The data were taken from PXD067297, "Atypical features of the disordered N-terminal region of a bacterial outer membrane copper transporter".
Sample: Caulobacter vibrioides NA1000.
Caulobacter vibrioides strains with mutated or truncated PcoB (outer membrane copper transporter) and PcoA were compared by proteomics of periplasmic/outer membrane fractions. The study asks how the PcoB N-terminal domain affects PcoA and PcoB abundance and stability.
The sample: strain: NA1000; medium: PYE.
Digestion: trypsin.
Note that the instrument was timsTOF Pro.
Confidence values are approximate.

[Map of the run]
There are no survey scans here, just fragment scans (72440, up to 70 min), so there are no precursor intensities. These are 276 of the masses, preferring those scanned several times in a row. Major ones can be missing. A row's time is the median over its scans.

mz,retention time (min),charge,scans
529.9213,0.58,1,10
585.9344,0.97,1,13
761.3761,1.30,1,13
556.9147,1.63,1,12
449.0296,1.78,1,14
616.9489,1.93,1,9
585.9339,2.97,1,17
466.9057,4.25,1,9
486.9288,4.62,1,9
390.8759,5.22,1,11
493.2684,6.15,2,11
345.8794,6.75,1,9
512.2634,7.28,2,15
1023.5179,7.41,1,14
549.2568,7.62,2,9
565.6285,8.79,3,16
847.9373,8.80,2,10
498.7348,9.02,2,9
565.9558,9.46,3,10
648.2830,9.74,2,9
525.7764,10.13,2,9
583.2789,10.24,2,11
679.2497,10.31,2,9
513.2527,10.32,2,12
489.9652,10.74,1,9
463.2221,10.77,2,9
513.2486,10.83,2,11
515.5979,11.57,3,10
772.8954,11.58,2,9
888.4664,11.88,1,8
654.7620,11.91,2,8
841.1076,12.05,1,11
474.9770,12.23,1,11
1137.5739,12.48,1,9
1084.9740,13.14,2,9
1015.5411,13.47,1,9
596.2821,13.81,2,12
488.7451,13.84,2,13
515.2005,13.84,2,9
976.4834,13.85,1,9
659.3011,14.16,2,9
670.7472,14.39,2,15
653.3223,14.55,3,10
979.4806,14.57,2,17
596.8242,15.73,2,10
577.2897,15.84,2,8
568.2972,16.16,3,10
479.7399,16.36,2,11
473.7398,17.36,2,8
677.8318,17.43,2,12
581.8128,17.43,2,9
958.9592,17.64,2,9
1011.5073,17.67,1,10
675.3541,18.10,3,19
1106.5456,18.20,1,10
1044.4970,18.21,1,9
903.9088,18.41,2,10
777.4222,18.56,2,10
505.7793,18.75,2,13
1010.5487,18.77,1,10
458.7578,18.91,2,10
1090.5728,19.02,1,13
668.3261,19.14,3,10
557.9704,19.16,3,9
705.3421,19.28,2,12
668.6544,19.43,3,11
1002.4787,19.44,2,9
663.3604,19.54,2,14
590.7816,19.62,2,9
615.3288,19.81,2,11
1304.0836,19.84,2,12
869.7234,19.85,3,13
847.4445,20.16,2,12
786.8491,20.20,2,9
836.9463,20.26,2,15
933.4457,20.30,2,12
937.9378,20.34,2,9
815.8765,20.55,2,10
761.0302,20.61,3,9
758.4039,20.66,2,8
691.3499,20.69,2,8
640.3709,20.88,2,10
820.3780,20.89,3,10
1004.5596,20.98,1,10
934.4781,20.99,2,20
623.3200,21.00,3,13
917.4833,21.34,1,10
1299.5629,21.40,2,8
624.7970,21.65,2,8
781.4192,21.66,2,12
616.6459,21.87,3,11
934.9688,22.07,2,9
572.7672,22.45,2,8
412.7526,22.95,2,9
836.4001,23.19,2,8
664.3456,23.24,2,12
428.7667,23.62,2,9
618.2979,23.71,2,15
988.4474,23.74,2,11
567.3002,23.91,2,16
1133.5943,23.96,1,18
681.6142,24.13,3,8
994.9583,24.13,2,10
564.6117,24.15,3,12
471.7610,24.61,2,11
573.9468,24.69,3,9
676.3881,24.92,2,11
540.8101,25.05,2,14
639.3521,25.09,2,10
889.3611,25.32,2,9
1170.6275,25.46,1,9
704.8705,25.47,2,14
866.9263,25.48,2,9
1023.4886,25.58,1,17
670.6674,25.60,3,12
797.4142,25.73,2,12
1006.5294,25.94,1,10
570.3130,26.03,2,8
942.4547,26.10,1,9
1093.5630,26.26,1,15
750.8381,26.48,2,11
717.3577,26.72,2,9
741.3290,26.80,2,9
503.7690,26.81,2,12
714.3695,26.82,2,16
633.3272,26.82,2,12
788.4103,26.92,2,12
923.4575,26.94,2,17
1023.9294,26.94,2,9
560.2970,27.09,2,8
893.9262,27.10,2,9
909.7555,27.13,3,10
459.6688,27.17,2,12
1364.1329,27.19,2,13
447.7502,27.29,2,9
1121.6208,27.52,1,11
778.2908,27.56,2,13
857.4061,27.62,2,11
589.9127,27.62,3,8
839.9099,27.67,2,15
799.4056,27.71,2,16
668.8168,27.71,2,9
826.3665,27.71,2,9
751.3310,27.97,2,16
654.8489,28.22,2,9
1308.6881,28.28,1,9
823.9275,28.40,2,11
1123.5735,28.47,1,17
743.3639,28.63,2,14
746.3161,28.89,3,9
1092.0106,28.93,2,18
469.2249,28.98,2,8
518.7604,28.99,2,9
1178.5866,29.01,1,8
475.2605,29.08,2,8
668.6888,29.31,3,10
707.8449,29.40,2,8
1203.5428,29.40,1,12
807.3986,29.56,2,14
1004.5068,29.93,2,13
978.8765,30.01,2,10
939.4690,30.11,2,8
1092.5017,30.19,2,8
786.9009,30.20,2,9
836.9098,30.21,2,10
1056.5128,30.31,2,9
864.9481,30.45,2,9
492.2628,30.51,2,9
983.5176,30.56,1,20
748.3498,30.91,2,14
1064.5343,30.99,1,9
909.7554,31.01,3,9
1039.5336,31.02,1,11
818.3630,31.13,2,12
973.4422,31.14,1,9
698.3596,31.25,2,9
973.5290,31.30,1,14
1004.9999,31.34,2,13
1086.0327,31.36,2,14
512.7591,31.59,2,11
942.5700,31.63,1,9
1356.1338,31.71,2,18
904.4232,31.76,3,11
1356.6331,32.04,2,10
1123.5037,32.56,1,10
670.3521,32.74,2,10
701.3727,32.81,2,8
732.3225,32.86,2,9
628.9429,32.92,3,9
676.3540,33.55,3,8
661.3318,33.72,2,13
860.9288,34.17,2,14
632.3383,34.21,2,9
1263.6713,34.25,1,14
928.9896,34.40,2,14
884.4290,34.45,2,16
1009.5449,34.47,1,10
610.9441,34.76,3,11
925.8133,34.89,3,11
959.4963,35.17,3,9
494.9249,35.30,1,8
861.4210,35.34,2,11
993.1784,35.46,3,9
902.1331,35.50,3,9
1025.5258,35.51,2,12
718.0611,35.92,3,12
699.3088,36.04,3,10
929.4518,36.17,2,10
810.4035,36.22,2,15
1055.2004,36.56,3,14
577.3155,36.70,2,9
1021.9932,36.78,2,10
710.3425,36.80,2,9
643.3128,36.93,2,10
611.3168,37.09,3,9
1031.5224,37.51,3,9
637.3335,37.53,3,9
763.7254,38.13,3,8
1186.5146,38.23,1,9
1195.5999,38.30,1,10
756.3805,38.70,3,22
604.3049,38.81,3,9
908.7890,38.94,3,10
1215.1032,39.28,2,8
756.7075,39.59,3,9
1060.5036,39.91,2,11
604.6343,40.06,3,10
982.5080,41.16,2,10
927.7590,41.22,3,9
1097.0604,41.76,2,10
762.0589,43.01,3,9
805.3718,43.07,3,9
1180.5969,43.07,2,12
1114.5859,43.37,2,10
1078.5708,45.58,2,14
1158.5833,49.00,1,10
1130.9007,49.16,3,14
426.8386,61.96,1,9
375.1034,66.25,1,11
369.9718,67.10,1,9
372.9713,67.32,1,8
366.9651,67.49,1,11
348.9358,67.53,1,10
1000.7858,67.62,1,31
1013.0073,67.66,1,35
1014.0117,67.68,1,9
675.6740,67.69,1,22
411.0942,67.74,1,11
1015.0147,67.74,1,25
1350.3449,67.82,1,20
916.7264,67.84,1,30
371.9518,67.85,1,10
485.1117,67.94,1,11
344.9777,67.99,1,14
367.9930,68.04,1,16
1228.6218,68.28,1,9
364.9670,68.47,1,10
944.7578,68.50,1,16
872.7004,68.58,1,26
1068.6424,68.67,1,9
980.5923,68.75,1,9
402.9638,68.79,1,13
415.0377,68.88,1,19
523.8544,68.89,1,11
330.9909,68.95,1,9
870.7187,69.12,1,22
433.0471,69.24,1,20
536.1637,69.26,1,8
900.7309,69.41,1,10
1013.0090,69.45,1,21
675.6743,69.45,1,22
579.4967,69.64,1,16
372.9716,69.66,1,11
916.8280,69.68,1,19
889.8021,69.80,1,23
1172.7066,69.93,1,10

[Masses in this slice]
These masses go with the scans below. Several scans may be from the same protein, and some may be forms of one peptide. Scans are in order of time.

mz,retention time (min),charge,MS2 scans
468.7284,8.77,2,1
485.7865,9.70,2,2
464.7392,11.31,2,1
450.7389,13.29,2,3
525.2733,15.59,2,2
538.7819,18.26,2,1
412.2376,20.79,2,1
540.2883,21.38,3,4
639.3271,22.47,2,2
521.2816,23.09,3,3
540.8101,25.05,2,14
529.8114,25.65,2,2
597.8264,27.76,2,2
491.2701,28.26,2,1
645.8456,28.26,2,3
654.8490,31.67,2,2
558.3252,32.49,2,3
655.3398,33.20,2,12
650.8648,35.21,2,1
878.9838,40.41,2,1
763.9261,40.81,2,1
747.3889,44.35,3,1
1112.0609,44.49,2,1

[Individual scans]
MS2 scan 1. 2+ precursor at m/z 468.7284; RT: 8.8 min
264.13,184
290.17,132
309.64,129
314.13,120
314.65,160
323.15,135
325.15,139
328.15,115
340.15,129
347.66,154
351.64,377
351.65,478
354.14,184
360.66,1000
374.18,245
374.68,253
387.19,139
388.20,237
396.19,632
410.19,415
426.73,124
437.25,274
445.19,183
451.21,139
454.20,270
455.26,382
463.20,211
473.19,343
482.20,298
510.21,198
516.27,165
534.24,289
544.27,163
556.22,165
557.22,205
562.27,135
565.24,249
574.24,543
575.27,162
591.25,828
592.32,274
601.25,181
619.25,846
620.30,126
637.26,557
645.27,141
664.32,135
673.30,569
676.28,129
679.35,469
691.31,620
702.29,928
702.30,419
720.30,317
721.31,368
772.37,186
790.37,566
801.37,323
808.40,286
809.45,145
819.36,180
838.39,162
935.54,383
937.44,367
Hits:
  GAESHHTVV [secure]
Assignments:
351.65	b7-H2O++
354.14	internal-ESH
360.66	b7++
410.19	b8++
437.25	y4-H2O
454.20	a5
455.26	y4
463.20	internal-SHHT
482.20	b5
592.32	y5
601.25	b6-H2O
619.25	b6
679.35	y6
702.30	b7-H2O
720.30	b7
790.37	y7-H2O
801.37	b8-H2O
808.40	y7
819.36	b8

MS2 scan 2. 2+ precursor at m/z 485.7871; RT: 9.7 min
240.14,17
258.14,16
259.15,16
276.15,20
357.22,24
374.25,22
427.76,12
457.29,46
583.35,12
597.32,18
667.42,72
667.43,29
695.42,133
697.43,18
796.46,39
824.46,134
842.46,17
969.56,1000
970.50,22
Hits:
  RTVQPIEK [favoured]
Assignments:
258.14	y2-H2O
276.15	y2
357.22	b3
597.32	y5-NH3
667.42	a6
695.42	b6
796.46	y7-H2O
824.46	b7

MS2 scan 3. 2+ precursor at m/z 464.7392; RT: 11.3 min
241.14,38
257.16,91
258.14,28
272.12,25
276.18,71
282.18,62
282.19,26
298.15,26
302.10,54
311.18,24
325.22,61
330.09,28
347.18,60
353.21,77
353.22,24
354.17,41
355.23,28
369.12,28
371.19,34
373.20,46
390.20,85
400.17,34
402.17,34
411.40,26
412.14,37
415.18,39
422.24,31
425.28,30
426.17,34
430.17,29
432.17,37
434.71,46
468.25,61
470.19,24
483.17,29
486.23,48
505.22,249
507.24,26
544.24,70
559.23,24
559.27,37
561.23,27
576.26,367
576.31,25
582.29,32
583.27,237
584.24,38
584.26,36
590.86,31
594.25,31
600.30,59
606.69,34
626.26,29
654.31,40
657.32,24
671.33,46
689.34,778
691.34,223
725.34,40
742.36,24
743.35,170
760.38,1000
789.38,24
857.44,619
Hits:
  APALADDQK [secure]
Assignments:
258.14	y2-NH3
282.18	internal-PAL
325.22	a4
353.22	b4
371.19	internal-ALAD
390.20	y3
415.18	internal-LADD
468.25	internal-PALAD
505.22	y4
559.23	y5-NH3
576.26	y5
583.27	internal-PALADD
654.31	b7
671.33	y6-H2O
689.34	y6
742.36	y7-H2O
743.35	y7-NH3
760.38	y7
857.44	y8

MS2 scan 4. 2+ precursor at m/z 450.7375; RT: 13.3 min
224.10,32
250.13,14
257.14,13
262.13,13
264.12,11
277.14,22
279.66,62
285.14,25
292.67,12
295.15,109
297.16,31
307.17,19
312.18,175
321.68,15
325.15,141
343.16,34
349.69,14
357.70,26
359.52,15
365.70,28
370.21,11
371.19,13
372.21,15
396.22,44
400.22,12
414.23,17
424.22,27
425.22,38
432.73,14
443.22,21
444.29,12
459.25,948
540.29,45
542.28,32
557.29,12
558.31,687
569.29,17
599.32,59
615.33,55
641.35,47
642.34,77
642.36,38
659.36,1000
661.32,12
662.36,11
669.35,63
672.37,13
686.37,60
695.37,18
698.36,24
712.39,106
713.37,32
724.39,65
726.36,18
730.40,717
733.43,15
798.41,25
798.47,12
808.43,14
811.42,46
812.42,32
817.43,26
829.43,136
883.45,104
Hits:
  T(-h2o)SATVFHR [favoured]
  TS(-h2o)ATVFHR [outside chance]
Assignments (top candidate):
224.10	b3-H2O
257.14	internal-FH-CO
279.66	y4++
285.14	internal-FH
295.15	y2-NH3
312.18	y2
325.15	b4-H2O
343.16	b4
365.70	y6++
400.22	y7-H2O++
424.22	b5-H2O
459.25	y3
558.31	y4
641.35	y5-H2O
642.34	y5-NH3
659.36	y5
698.36	a7
712.39	y6-H2O
713.37	y6-NH3
726.36	b7
730.40	y6
817.43	y7

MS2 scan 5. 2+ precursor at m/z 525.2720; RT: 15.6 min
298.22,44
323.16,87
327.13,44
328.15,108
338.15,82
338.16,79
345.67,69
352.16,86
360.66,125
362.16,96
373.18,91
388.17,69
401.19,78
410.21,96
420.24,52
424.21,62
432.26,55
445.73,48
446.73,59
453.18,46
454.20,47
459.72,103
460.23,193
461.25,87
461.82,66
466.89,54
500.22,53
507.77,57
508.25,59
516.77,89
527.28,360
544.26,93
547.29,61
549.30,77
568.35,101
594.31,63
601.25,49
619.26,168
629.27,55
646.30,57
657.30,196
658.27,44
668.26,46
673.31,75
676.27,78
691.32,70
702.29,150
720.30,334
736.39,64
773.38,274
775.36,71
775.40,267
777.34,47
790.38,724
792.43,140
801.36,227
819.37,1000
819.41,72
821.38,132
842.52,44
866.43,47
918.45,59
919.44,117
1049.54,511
Compared with scan 1, this peptide measures about 113.09 Da heavier. The peaks in common include that scan's b6, b7, b7++ and b8. Moved by the same mass: scan 1's y4 to 568.35 (y5 here), y6 to 792.43 (y7 here).
Hits:
  GAESHHTVVL [secure]
Assignments:
327.13	b4-H2O
360.66	b7++
401.19	b8-H2O++
459.72	b9++
461.25	y8++
568.35	y5
601.25	b6-H2O
619.26	b6
702.29	b7-H2O
720.30	b7
792.43	y7
801.36	b8-H2O
819.37	b8
918.45	b9
1049.54	prec

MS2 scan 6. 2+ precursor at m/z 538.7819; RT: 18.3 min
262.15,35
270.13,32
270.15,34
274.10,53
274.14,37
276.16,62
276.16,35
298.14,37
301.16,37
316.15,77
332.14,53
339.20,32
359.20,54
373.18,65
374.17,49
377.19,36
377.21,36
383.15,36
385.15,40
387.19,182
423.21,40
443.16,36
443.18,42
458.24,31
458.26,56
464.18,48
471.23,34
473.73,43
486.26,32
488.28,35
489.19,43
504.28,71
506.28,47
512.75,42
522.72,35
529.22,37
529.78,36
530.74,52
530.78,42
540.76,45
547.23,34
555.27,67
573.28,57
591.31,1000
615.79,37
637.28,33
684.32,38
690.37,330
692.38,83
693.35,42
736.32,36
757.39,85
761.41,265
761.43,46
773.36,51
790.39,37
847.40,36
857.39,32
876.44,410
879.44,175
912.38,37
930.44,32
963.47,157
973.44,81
Hits:
  LSDAVSVETR [secure]
Assignments:
276.16	y2
298.14	b3-H2O
316.15	b3
387.19	b4
473.73	y9-NH3++
486.26	b5
504.28	y4
529.78	prec-H2O++
555.27	b6-H2O
573.28	b6
591.31	y5
690.37	y6
761.41	y7
876.44	y8
963.47	y9

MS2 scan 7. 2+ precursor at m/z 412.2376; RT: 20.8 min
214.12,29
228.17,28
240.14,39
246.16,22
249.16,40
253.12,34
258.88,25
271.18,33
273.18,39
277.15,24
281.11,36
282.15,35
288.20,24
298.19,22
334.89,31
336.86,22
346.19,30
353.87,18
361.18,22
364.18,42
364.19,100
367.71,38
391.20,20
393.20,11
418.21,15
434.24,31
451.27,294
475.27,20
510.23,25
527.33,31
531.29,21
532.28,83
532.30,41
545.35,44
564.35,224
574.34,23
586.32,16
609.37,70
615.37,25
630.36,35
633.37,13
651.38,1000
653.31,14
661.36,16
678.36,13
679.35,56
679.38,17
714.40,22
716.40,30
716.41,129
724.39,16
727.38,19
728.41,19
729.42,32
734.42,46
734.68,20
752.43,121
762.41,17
Hits:
  ATSLYIR [secure]
Assignments:
249.16	internal-LY-CO
271.18	y2-NH3
277.15	internal-LY
288.20	y2
367.71	y6-H2O++
434.24	y3-NH3
451.27	y3
564.35	y4
633.37	y5-H2O
651.38	y5
734.42	y6-H2O
752.43	y6

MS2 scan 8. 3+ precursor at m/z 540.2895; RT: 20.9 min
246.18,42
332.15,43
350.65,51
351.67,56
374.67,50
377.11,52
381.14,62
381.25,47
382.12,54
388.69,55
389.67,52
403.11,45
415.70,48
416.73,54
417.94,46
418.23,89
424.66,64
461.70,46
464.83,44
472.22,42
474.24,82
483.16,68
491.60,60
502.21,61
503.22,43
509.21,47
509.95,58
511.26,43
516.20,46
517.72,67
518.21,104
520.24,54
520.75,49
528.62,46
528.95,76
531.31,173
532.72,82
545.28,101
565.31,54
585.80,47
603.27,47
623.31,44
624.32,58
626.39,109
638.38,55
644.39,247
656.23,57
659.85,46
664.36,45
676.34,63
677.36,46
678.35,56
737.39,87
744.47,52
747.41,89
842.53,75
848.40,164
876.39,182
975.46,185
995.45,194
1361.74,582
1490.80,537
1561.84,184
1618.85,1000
Hits:
  GAESH(cam)HTVVLIDGVK [outside chance]
  GAESHH(cam)TVVLIDGVK [outside chance]
Assignments (top candidate):
246.18	y2
418.23	y4
531.31	y5
626.39	y6-H2O
644.39	y6
678.35	b13-H2O++
737.39	y13-NH3++
842.53	y8
876.39	b8
975.46	b9
1361.74	y12
1490.80	y13
1561.84	y14
1618.85	prec

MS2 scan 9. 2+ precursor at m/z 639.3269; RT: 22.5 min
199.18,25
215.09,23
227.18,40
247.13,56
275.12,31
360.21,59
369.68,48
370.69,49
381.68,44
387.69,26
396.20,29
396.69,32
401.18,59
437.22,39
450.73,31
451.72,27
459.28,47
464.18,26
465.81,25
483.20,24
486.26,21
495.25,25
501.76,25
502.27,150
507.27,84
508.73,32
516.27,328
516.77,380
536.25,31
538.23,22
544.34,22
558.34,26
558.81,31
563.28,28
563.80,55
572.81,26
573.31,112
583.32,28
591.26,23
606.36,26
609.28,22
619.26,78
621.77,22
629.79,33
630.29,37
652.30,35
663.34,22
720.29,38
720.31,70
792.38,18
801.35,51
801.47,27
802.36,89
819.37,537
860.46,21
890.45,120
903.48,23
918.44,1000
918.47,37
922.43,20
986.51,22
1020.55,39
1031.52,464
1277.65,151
Compared with scan 5, this peptide measures about 228.11 Da heavier. Recurring here: scan 5's b6, b7, b8 and b9. Moved by the same mass: that scan's y7 to 1020.55 (y9 here).
Hits:
  GAESHHTVVLID [secure]
Assignments:
247.13	y2
360.21	y3
401.18	b8-H2O++
450.73	b9-H2O++
459.28	y4
501.76	y9-H2O++
507.27	b10-H2O++
516.27	b10++
516.77	b10++ iso1
558.34	y5
563.80	b11-H2O++
572.81	b11++
591.26	a6
619.26	b6
720.31	b7
801.35	b8-H2O
819.37	b8
890.45	a9
918.44	b9
1020.55	y9
1031.52	b10
1277.65	prec

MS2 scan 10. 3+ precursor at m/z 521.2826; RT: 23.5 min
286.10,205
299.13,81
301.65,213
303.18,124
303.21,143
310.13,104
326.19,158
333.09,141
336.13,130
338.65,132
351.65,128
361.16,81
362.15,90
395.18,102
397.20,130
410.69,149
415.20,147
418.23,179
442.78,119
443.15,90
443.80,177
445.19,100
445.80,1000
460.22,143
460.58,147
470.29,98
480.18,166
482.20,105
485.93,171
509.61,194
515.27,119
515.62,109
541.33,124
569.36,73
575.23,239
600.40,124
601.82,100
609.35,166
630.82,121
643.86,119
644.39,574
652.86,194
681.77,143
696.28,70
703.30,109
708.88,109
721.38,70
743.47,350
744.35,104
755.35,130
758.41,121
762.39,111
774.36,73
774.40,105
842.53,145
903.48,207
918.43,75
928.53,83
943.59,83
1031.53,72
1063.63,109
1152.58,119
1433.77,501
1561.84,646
Against scan 9, this peptide measures about 284.19 Da heavier. The peaks in common include scan 9's b9 and b10. Shifted by that mass: that scan's y3 to 644.39 (y6 here), y4 to 743.47 (y7 here), y5 to 842.53 (y8 here).
Hits:
  GAESHHTVVLIDGVK [secure]
Assignments:
310.13	b6++
351.65	b7-H2O++
362.15	internal-SHH
418.23	y4
482.20	b5
515.62	prec-NH3+++
609.35	y11++
643.86	y12-H2O++
644.39	y6
652.86	y12++
708.88	y13-NH3++
743.47	y7
842.53	y8
918.43	b9
943.59	y9
1031.53	b10
1063.63	y10-NH3
1433.77	y13

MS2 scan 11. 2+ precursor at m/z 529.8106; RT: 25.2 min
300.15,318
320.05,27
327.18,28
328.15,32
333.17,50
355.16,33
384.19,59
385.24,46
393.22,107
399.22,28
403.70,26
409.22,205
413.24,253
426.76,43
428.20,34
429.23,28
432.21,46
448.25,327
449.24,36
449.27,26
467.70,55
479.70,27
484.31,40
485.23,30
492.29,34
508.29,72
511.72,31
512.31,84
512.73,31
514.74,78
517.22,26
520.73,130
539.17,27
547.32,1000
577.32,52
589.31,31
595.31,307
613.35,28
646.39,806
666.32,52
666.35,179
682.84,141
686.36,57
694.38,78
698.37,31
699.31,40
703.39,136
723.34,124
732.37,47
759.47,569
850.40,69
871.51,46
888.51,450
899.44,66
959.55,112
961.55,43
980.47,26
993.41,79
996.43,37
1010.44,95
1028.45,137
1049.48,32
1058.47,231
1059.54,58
Hits:
  VAELVVTATR [secure]
Assignments:
300.15	b3
385.24	a4
413.24	b4
448.25	y4
484.31	a5
512.31	b5
547.32	y5
646.39	y6
759.47	y7
888.51	y8
959.55	y9

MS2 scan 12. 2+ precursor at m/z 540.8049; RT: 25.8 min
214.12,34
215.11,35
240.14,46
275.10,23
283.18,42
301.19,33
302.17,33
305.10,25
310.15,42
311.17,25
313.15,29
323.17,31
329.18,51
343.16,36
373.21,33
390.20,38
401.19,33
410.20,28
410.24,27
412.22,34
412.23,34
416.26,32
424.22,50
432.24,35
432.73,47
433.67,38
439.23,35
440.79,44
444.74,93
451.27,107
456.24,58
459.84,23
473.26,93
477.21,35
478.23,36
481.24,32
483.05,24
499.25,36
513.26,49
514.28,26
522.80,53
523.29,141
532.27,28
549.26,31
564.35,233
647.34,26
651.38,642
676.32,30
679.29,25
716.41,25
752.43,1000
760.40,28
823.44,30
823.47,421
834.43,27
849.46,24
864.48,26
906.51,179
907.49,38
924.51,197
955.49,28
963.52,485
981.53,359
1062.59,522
Compared with scan 7, the neutral mass is about 257.13 Da heavier. Recurring here: that scan's y3, y4, y5 and y6.
Hits:
  VGTATSLYIR [secure]
Assignments:
240.14	b3-H2O
311.17	b4-H2O
329.18	b4
373.21	internal-ATSL
412.22	b5-H2O
412.23	y7++
451.27	y3
499.25	b6-H2O
564.35	y4
651.38	y5
752.43	y6
823.47	y7
907.49	y8-NH3
924.51	y8
963.52	y9-H2O
981.53	y9

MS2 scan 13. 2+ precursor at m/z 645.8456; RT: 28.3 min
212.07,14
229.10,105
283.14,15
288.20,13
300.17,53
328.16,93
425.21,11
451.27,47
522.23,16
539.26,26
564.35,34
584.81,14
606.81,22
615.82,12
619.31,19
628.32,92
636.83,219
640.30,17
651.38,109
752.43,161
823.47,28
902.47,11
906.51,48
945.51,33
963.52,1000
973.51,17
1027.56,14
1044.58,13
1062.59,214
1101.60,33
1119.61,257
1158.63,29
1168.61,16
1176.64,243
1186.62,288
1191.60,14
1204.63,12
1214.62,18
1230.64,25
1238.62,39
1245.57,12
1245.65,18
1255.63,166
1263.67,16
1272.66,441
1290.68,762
Against scan 12, this peptide measures about 210.08 Da heavier. Shared peaks include that scan's y3, y4, y5, y6 and y7. Moved by the same mass: scan 12's b4 to 539.26 (b7 here).
Hits:
  NGGVGT(-h2o)ATSLYIR [probable]
Assignments:
212.07	b3-NH3
229.10	b3
288.20	y2
300.17	a4
328.16	b4
451.27	y3
522.23	b7-NH3
539.26	b7
564.35	y4
636.83	prec-H2O++
640.30	b8
651.38	y5
752.43	y6
823.47	y7
906.51	y8
945.51	y9-H2O
963.52	y9
1044.58	y10-H2O
1062.59	y10
1101.60	y11-H2O
1119.61	y11
1158.63	y12-H2O
1176.64	y12
1290.68	prec

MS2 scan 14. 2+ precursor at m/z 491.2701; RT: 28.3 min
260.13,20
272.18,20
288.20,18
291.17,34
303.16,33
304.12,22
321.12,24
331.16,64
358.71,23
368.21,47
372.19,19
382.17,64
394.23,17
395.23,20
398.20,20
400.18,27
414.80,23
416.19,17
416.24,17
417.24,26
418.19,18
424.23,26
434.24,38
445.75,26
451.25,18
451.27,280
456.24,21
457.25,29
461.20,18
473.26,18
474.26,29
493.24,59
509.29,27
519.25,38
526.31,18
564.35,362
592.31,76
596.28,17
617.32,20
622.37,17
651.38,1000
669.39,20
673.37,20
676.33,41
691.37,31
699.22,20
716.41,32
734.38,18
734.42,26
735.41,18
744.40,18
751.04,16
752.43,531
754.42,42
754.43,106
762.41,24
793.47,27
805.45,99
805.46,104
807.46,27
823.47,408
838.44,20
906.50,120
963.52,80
Compared with scan 12, the neutral mass is about 99.07 Da lighter. Recurring here: scan 12's y3, y4, y5, y6 and y7.
Hits:
  GTATSLYIR [secure]
Assignments:
288.20	y2
331.16	b4
400.18	b5-H2O
418.19	b5
434.24	y3-NH3
451.27	y3
564.35	y4
651.38	y5
676.33	b7-H2O
734.42	y6-H2O
735.41	y6-NH3
752.43	y6
805.46	y7-H2O
823.47	y7
906.50	y8-H2O

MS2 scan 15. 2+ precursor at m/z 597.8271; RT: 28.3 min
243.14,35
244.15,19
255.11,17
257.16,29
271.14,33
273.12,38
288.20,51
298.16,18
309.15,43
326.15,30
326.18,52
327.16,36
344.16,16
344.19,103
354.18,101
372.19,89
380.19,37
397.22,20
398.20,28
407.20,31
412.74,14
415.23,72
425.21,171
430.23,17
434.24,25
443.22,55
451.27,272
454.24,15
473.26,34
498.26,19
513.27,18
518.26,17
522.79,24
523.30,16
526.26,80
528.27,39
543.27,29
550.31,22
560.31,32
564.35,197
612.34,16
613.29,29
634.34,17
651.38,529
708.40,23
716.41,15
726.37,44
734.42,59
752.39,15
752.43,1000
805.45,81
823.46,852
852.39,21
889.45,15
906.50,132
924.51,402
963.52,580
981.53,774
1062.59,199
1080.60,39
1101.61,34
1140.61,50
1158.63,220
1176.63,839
Relative to scan 12, the neutral mass is about 114.04 Da heavier. Recurring here: scan 12's y3, y4, y5, y6, y7, y8 and y9. Shifted by that mass: scan 12's b4 to 443.22 (b6 here).
Hits:
  GGVGTATSLYIR [secure]
Assignments:
243.14	a4
271.14	b4
288.20	y2
344.19	a5
354.18	b5-H2O
372.19	b5
415.23	a6
425.21	b6-H2O
434.24	y3-NH3
443.22	b6
451.27	y3
526.26	b7-H2O
560.31	y11-H2O++
564.35	y4
613.29	b8-H2O
651.38	y5
726.37	b9-H2O
734.42	y6-H2O
752.43	y6
805.45	y7-H2O
823.46	y7
889.45	b10-H2O
906.50	y8-H2O
924.51	y8
963.52	y9-H2O
981.53	y9
1062.59	y10-H2O
1080.60	y10

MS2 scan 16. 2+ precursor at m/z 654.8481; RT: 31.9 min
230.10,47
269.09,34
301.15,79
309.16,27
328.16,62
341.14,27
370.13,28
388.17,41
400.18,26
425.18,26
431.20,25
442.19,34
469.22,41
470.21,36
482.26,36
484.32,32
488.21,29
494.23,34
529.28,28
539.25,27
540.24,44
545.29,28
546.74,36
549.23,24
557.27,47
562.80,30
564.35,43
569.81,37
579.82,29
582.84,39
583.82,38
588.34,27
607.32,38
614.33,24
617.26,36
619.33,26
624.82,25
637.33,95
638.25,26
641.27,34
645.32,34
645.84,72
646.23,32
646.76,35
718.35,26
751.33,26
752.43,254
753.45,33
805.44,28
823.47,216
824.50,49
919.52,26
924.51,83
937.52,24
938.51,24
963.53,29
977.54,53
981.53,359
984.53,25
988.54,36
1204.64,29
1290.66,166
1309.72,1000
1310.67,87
Against scan 13, this peptide measures about 18.01 Da heavier. Recurring here: that scan's b4, y4, y6 and y7. Moved by the same mass: scan 13's b7 to 557.27, y8 to 924.51, y9 to 981.53.
Hits:
  NGGVGTATSLYIR [probable]
Assignments:
328.16	b4
482.26	y9-H2O++
539.25	b7-H2O
540.24	b7-NH3
557.27	b7
564.35	y4
645.84	prec-H2O++
752.43	y6
823.47	y7
924.51	y8
963.53	y9-H2O
981.53	y9

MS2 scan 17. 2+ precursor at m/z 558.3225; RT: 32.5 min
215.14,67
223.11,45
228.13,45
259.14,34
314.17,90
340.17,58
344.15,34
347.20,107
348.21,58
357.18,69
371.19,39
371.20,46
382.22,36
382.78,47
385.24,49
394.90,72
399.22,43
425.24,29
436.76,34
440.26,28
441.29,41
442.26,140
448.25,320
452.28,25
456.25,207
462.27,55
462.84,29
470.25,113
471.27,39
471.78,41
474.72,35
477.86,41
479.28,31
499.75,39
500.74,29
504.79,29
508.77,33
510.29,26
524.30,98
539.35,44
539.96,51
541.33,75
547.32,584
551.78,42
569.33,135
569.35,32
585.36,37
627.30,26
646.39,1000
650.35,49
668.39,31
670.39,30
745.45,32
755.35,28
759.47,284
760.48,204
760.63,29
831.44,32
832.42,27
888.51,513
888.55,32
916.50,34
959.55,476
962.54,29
Relative to scan 11, the neutral mass is about 57.02 Da heavier. The peaks in common include scan 11's y4, y5, y6, y7, y8 and y9. Shifted by that mass: scan 11's b3 to 357.18 (b4 here), b4 to 470.25 (b5 here), b5 to 569.33 (b6 here).
Hits:
  GVAELVVTATR [secure]
Assignments:
228.13	b3
259.14	y2-NH3
347.20	y3
357.18	b4
442.26	a5
448.25	y4
470.25	b5
471.27	y9-H2O++
471.78	y9-H2O++ iso1
541.33	a6
547.32	y5
569.33	b6
646.39	y6
668.39	b7
759.47	y7
888.51	y8
959.55	y9

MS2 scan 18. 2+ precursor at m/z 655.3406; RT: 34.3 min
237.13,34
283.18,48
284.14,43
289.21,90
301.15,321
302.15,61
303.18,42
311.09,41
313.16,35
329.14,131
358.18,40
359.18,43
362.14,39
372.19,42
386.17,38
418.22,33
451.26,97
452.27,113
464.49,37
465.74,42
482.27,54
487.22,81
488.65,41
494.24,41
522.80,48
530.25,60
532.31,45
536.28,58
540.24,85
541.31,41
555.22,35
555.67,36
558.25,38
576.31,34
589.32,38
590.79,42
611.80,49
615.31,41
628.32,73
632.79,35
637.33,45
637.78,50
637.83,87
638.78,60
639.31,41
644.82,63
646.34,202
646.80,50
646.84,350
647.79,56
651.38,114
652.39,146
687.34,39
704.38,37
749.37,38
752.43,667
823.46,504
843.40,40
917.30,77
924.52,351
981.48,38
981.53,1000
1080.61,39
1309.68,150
Relative to scan 16, this peptide measures about 0.98 Da heavier. Shared peaks include that scan's y6, y7, y8 and y9. Shifted by that mass: that scan's b4 to 329.14, b7 to 558.25.
Hits:
  N(deam)GGVGTATSLYIR [probable]
Assignments:
301.15	a4
329.14	b4
358.18	a5
386.17	b5
451.26	y3
482.27	y9-H2O++
487.22	b6
530.25	a7
540.24	b7-H2O
558.25	b7
589.32	y12-NH3++
646.34	prec-H2O++
646.84	prec-NH3++
651.38	y5
752.43	y6
823.46	y7
924.52	y8
981.53	y9
1080.61	y10
1309.68	prec

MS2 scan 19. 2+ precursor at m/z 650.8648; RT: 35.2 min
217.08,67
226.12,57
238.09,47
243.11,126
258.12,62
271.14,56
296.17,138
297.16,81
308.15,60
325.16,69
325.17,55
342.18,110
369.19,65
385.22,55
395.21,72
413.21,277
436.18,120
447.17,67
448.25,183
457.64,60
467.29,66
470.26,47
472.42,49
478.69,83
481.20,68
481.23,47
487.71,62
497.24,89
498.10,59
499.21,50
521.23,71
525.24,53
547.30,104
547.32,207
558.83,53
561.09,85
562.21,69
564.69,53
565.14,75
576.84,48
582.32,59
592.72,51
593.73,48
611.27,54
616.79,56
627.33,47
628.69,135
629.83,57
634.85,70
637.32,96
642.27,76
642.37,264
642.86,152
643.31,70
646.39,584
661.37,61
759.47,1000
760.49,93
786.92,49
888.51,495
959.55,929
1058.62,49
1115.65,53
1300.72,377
Compared with scan 17, the neutral mass is about 185.08 Da heavier. The peaks in common include scan 17's y4, y5, y6, y7, y8 and y9. Shifted by that mass: scan 17's b3 to 413.21 (b5 here).
Hits:
  ANGVAELVVTATR [secure]
Assignments:
243.11	b3
271.14	internal-NGV
342.18	b4
385.22	a5
413.21	b5
448.25	y4
547.32	y5
646.39	y6
759.47	y7
888.51	y8
959.55	y9
1058.62	y10
1115.65	y11
1300.72	prec

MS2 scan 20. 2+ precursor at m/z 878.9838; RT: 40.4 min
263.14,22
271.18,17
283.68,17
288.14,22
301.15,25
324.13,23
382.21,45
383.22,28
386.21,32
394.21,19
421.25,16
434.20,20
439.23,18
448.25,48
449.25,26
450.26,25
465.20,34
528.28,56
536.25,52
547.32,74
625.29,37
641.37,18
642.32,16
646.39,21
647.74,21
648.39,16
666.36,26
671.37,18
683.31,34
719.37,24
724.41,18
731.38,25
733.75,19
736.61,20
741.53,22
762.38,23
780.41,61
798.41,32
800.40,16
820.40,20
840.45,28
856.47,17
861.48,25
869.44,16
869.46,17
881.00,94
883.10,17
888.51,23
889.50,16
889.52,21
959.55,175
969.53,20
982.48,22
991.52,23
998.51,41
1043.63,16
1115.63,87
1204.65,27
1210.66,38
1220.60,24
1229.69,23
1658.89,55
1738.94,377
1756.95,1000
Compared with scan 19, this peptide measures about 456.24 Da heavier. Shared peaks include scan 19's y4, y5, y6, y8, y9 and y11. Shifted by that mass: scan 19's b4 to 798.41 (b10 here), b5 to 869.44 (b11 here).
Hits:
  VAGATGANGVAELVVTATR [probable]
Assignments:
382.21	b5-H2O
439.23	b6-H2O
448.25	y4
528.28	b7
547.32	y5
625.29	b8-NH3
642.32	b8
646.39	y6
780.41	b10-H2O
798.41	b10
869.44	b11
888.51	y8
959.55	y9
998.51	b12
1115.63	y11
1210.66	b14
1229.69	y12
1756.95	prec

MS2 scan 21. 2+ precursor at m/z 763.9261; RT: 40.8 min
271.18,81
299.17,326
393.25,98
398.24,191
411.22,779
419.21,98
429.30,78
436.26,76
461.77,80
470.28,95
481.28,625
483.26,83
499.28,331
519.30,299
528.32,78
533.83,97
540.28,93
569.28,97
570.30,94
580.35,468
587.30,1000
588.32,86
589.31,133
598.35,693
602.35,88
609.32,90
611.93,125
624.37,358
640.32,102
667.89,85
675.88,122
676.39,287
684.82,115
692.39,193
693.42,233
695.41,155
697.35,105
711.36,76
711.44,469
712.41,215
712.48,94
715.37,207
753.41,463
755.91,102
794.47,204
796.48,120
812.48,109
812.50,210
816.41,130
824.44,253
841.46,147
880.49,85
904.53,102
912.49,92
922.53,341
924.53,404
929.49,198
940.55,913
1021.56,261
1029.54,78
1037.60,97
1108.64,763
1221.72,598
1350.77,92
Hits:
  VGAAVTVLTQPAIEAS [secure]
Assignments:
299.17	b4
398.24	b5
411.22	internal-PAIE
419.21	y4
481.28	b6-H2O
499.28	b6
569.28	y6-H2O
580.35	b7-H2O
587.30	y6
598.35	b7
693.42	b8-H2O
697.35	y7-H2O
711.44	b8
715.37	y7
794.47	b9-H2O
812.48	b9
816.41	y8
922.53	b10-H2O
929.49	y9
940.55	b10
1037.60	b11
1108.64	b12
1221.72	b13
1350.77	b14

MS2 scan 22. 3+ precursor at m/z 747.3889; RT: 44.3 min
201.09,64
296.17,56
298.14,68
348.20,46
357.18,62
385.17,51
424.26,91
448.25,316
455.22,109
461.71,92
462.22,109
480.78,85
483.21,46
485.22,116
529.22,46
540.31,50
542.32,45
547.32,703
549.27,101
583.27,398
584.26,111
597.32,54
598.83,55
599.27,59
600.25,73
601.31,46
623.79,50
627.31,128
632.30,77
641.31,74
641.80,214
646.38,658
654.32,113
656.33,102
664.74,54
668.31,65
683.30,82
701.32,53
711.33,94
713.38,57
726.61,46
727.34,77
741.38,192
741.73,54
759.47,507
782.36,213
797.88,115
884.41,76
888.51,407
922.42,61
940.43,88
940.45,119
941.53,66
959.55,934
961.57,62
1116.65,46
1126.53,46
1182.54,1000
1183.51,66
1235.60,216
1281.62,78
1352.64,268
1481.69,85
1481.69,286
Against scan 20, the neutral mass is about 483.19 Da heavier. Shared peaks include scan 20's y4, y5, y6, y8 and y9. Shifted by that mass: scan 20's b10 to 1281.62 (b15 here), b11 to 1352.64 (b16 here), b12 to 1481.69 (b17 here).
Hits:
  APEADVAGATGANGVAELVVTATR [secure]
Assignments:
201.09	internal-EA
298.14	b3
357.18	internal-ADVA
448.25	y4
547.32	y5
583.27	b6
646.38	y6
654.32	b7
711.33	b8
741.38	prec-H2O+++
759.47	y7
782.36	b9
888.51	y8
922.42	b11-H2O
940.43	b11
941.53	y9-H2O
959.55	y9
1182.54	b14
1281.62	b15
1352.64	b16
1481.69	b17

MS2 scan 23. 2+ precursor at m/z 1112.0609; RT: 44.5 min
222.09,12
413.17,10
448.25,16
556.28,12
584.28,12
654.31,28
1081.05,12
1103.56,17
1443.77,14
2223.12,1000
Hits:
  APEADVAGATGAN(-nh3)GVAELVVTATR [outside chance]
Assignments:
448.25	y4
654.31	b7
1103.56	prec-NH3++
2223.12	prec

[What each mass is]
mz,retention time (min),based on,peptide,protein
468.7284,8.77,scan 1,GAESHHTVV,Vitamin B12 receptor (A0A0H3C7I0)
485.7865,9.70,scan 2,RTVQPIEK (uncertain),"Vitamin B12 receptor (A0A0H3C7I0), if the peptide is right"
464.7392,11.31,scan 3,APALADDQK,Vitamin B12 receptor (A0A0H3C7I0)
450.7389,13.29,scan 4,T(-h2o)SATVFHR (site uncertain),a variant or close relative of Vitamin B12 receptor (A0A0H3C7I0)
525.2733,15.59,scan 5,GAESHHTVVL,Vitamin B12 receptor (A0A0H3C7I0)
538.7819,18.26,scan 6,LSDAVSVETR,a variant or close relative of Vitamin B12 receptor (A0A0H3C7I0)
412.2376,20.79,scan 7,ATSLYIR,Vitamin B12 receptor (A0A0H3C7I0)
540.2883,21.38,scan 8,GAESH(cam)HTVVLIDGVK (only a guess),"Vitamin B12 receptor (A0A0H3C7I0), if the peptide is right"
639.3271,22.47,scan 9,GAESHHTVVLID,Vitamin B12 receptor (A0A0H3C7I0)
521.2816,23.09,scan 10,GAESHHTVVLIDGVK,Vitamin B12 receptor (A0A0H3C7I0)
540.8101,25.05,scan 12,VGTATSLYIR,Vitamin B12 receptor (A0A0H3C7I0)
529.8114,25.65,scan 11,VAELVVTATR,Vitamin B12 receptor (A0A0H3C7I0)
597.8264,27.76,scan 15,GGVGTATSLYIR,Vitamin B12 receptor (A0A0H3C7I0)
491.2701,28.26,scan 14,GTATSLYIR,Vitamin B12 receptor (A0A0H3C7I0)
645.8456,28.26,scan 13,NGGVGT(-h2o)ATSLYIR,Vitamin B12 receptor (A0A0H3C7I0)
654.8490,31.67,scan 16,NGGVGTATSLYIR,Vitamin B12 receptor (A0A0H3C7I0)
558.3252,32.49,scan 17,GVAELVVTATR,Vitamin B12 receptor (A0A0H3C7I0)
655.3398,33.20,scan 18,N(deam)GGVGTATSLYIR,Vitamin B12 receptor (A0A0H3C7I0)
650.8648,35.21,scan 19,ANGVAELVVTATR,Vitamin B12 receptor (A0A0H3C7I0)
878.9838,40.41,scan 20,VAGATGANGVAELVVTATR,Vitamin B12 receptor (A0A0H3C7I0)
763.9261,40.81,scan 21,VGAAVTVLTQPAIEAS,Vitamin B12 receptor (A0A0H3C7I0)
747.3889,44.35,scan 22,APEADVAGATGANGVAELVVTATR,Vitamin B12 receptor (A0A0H3C7I0)
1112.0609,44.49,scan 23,APEADVAGATGAN(-nh3)GVAELVVTATR (only a guess),"Vitamin B12 receptor (A0A0H3C7I0), if the peptide is right"

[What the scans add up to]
- Scans 1, 3, 4, 5, 6, 7, 9, 10, 11, 12, 13, 14, 15, 16, 17, 18, 19, 20, 21 and 22: 18 peptides of Vitamin B12 receptor (CCNA_01826, A0A0H3C7I0) or of its close relatives. Scans 2, 8 and 23 may belong here too.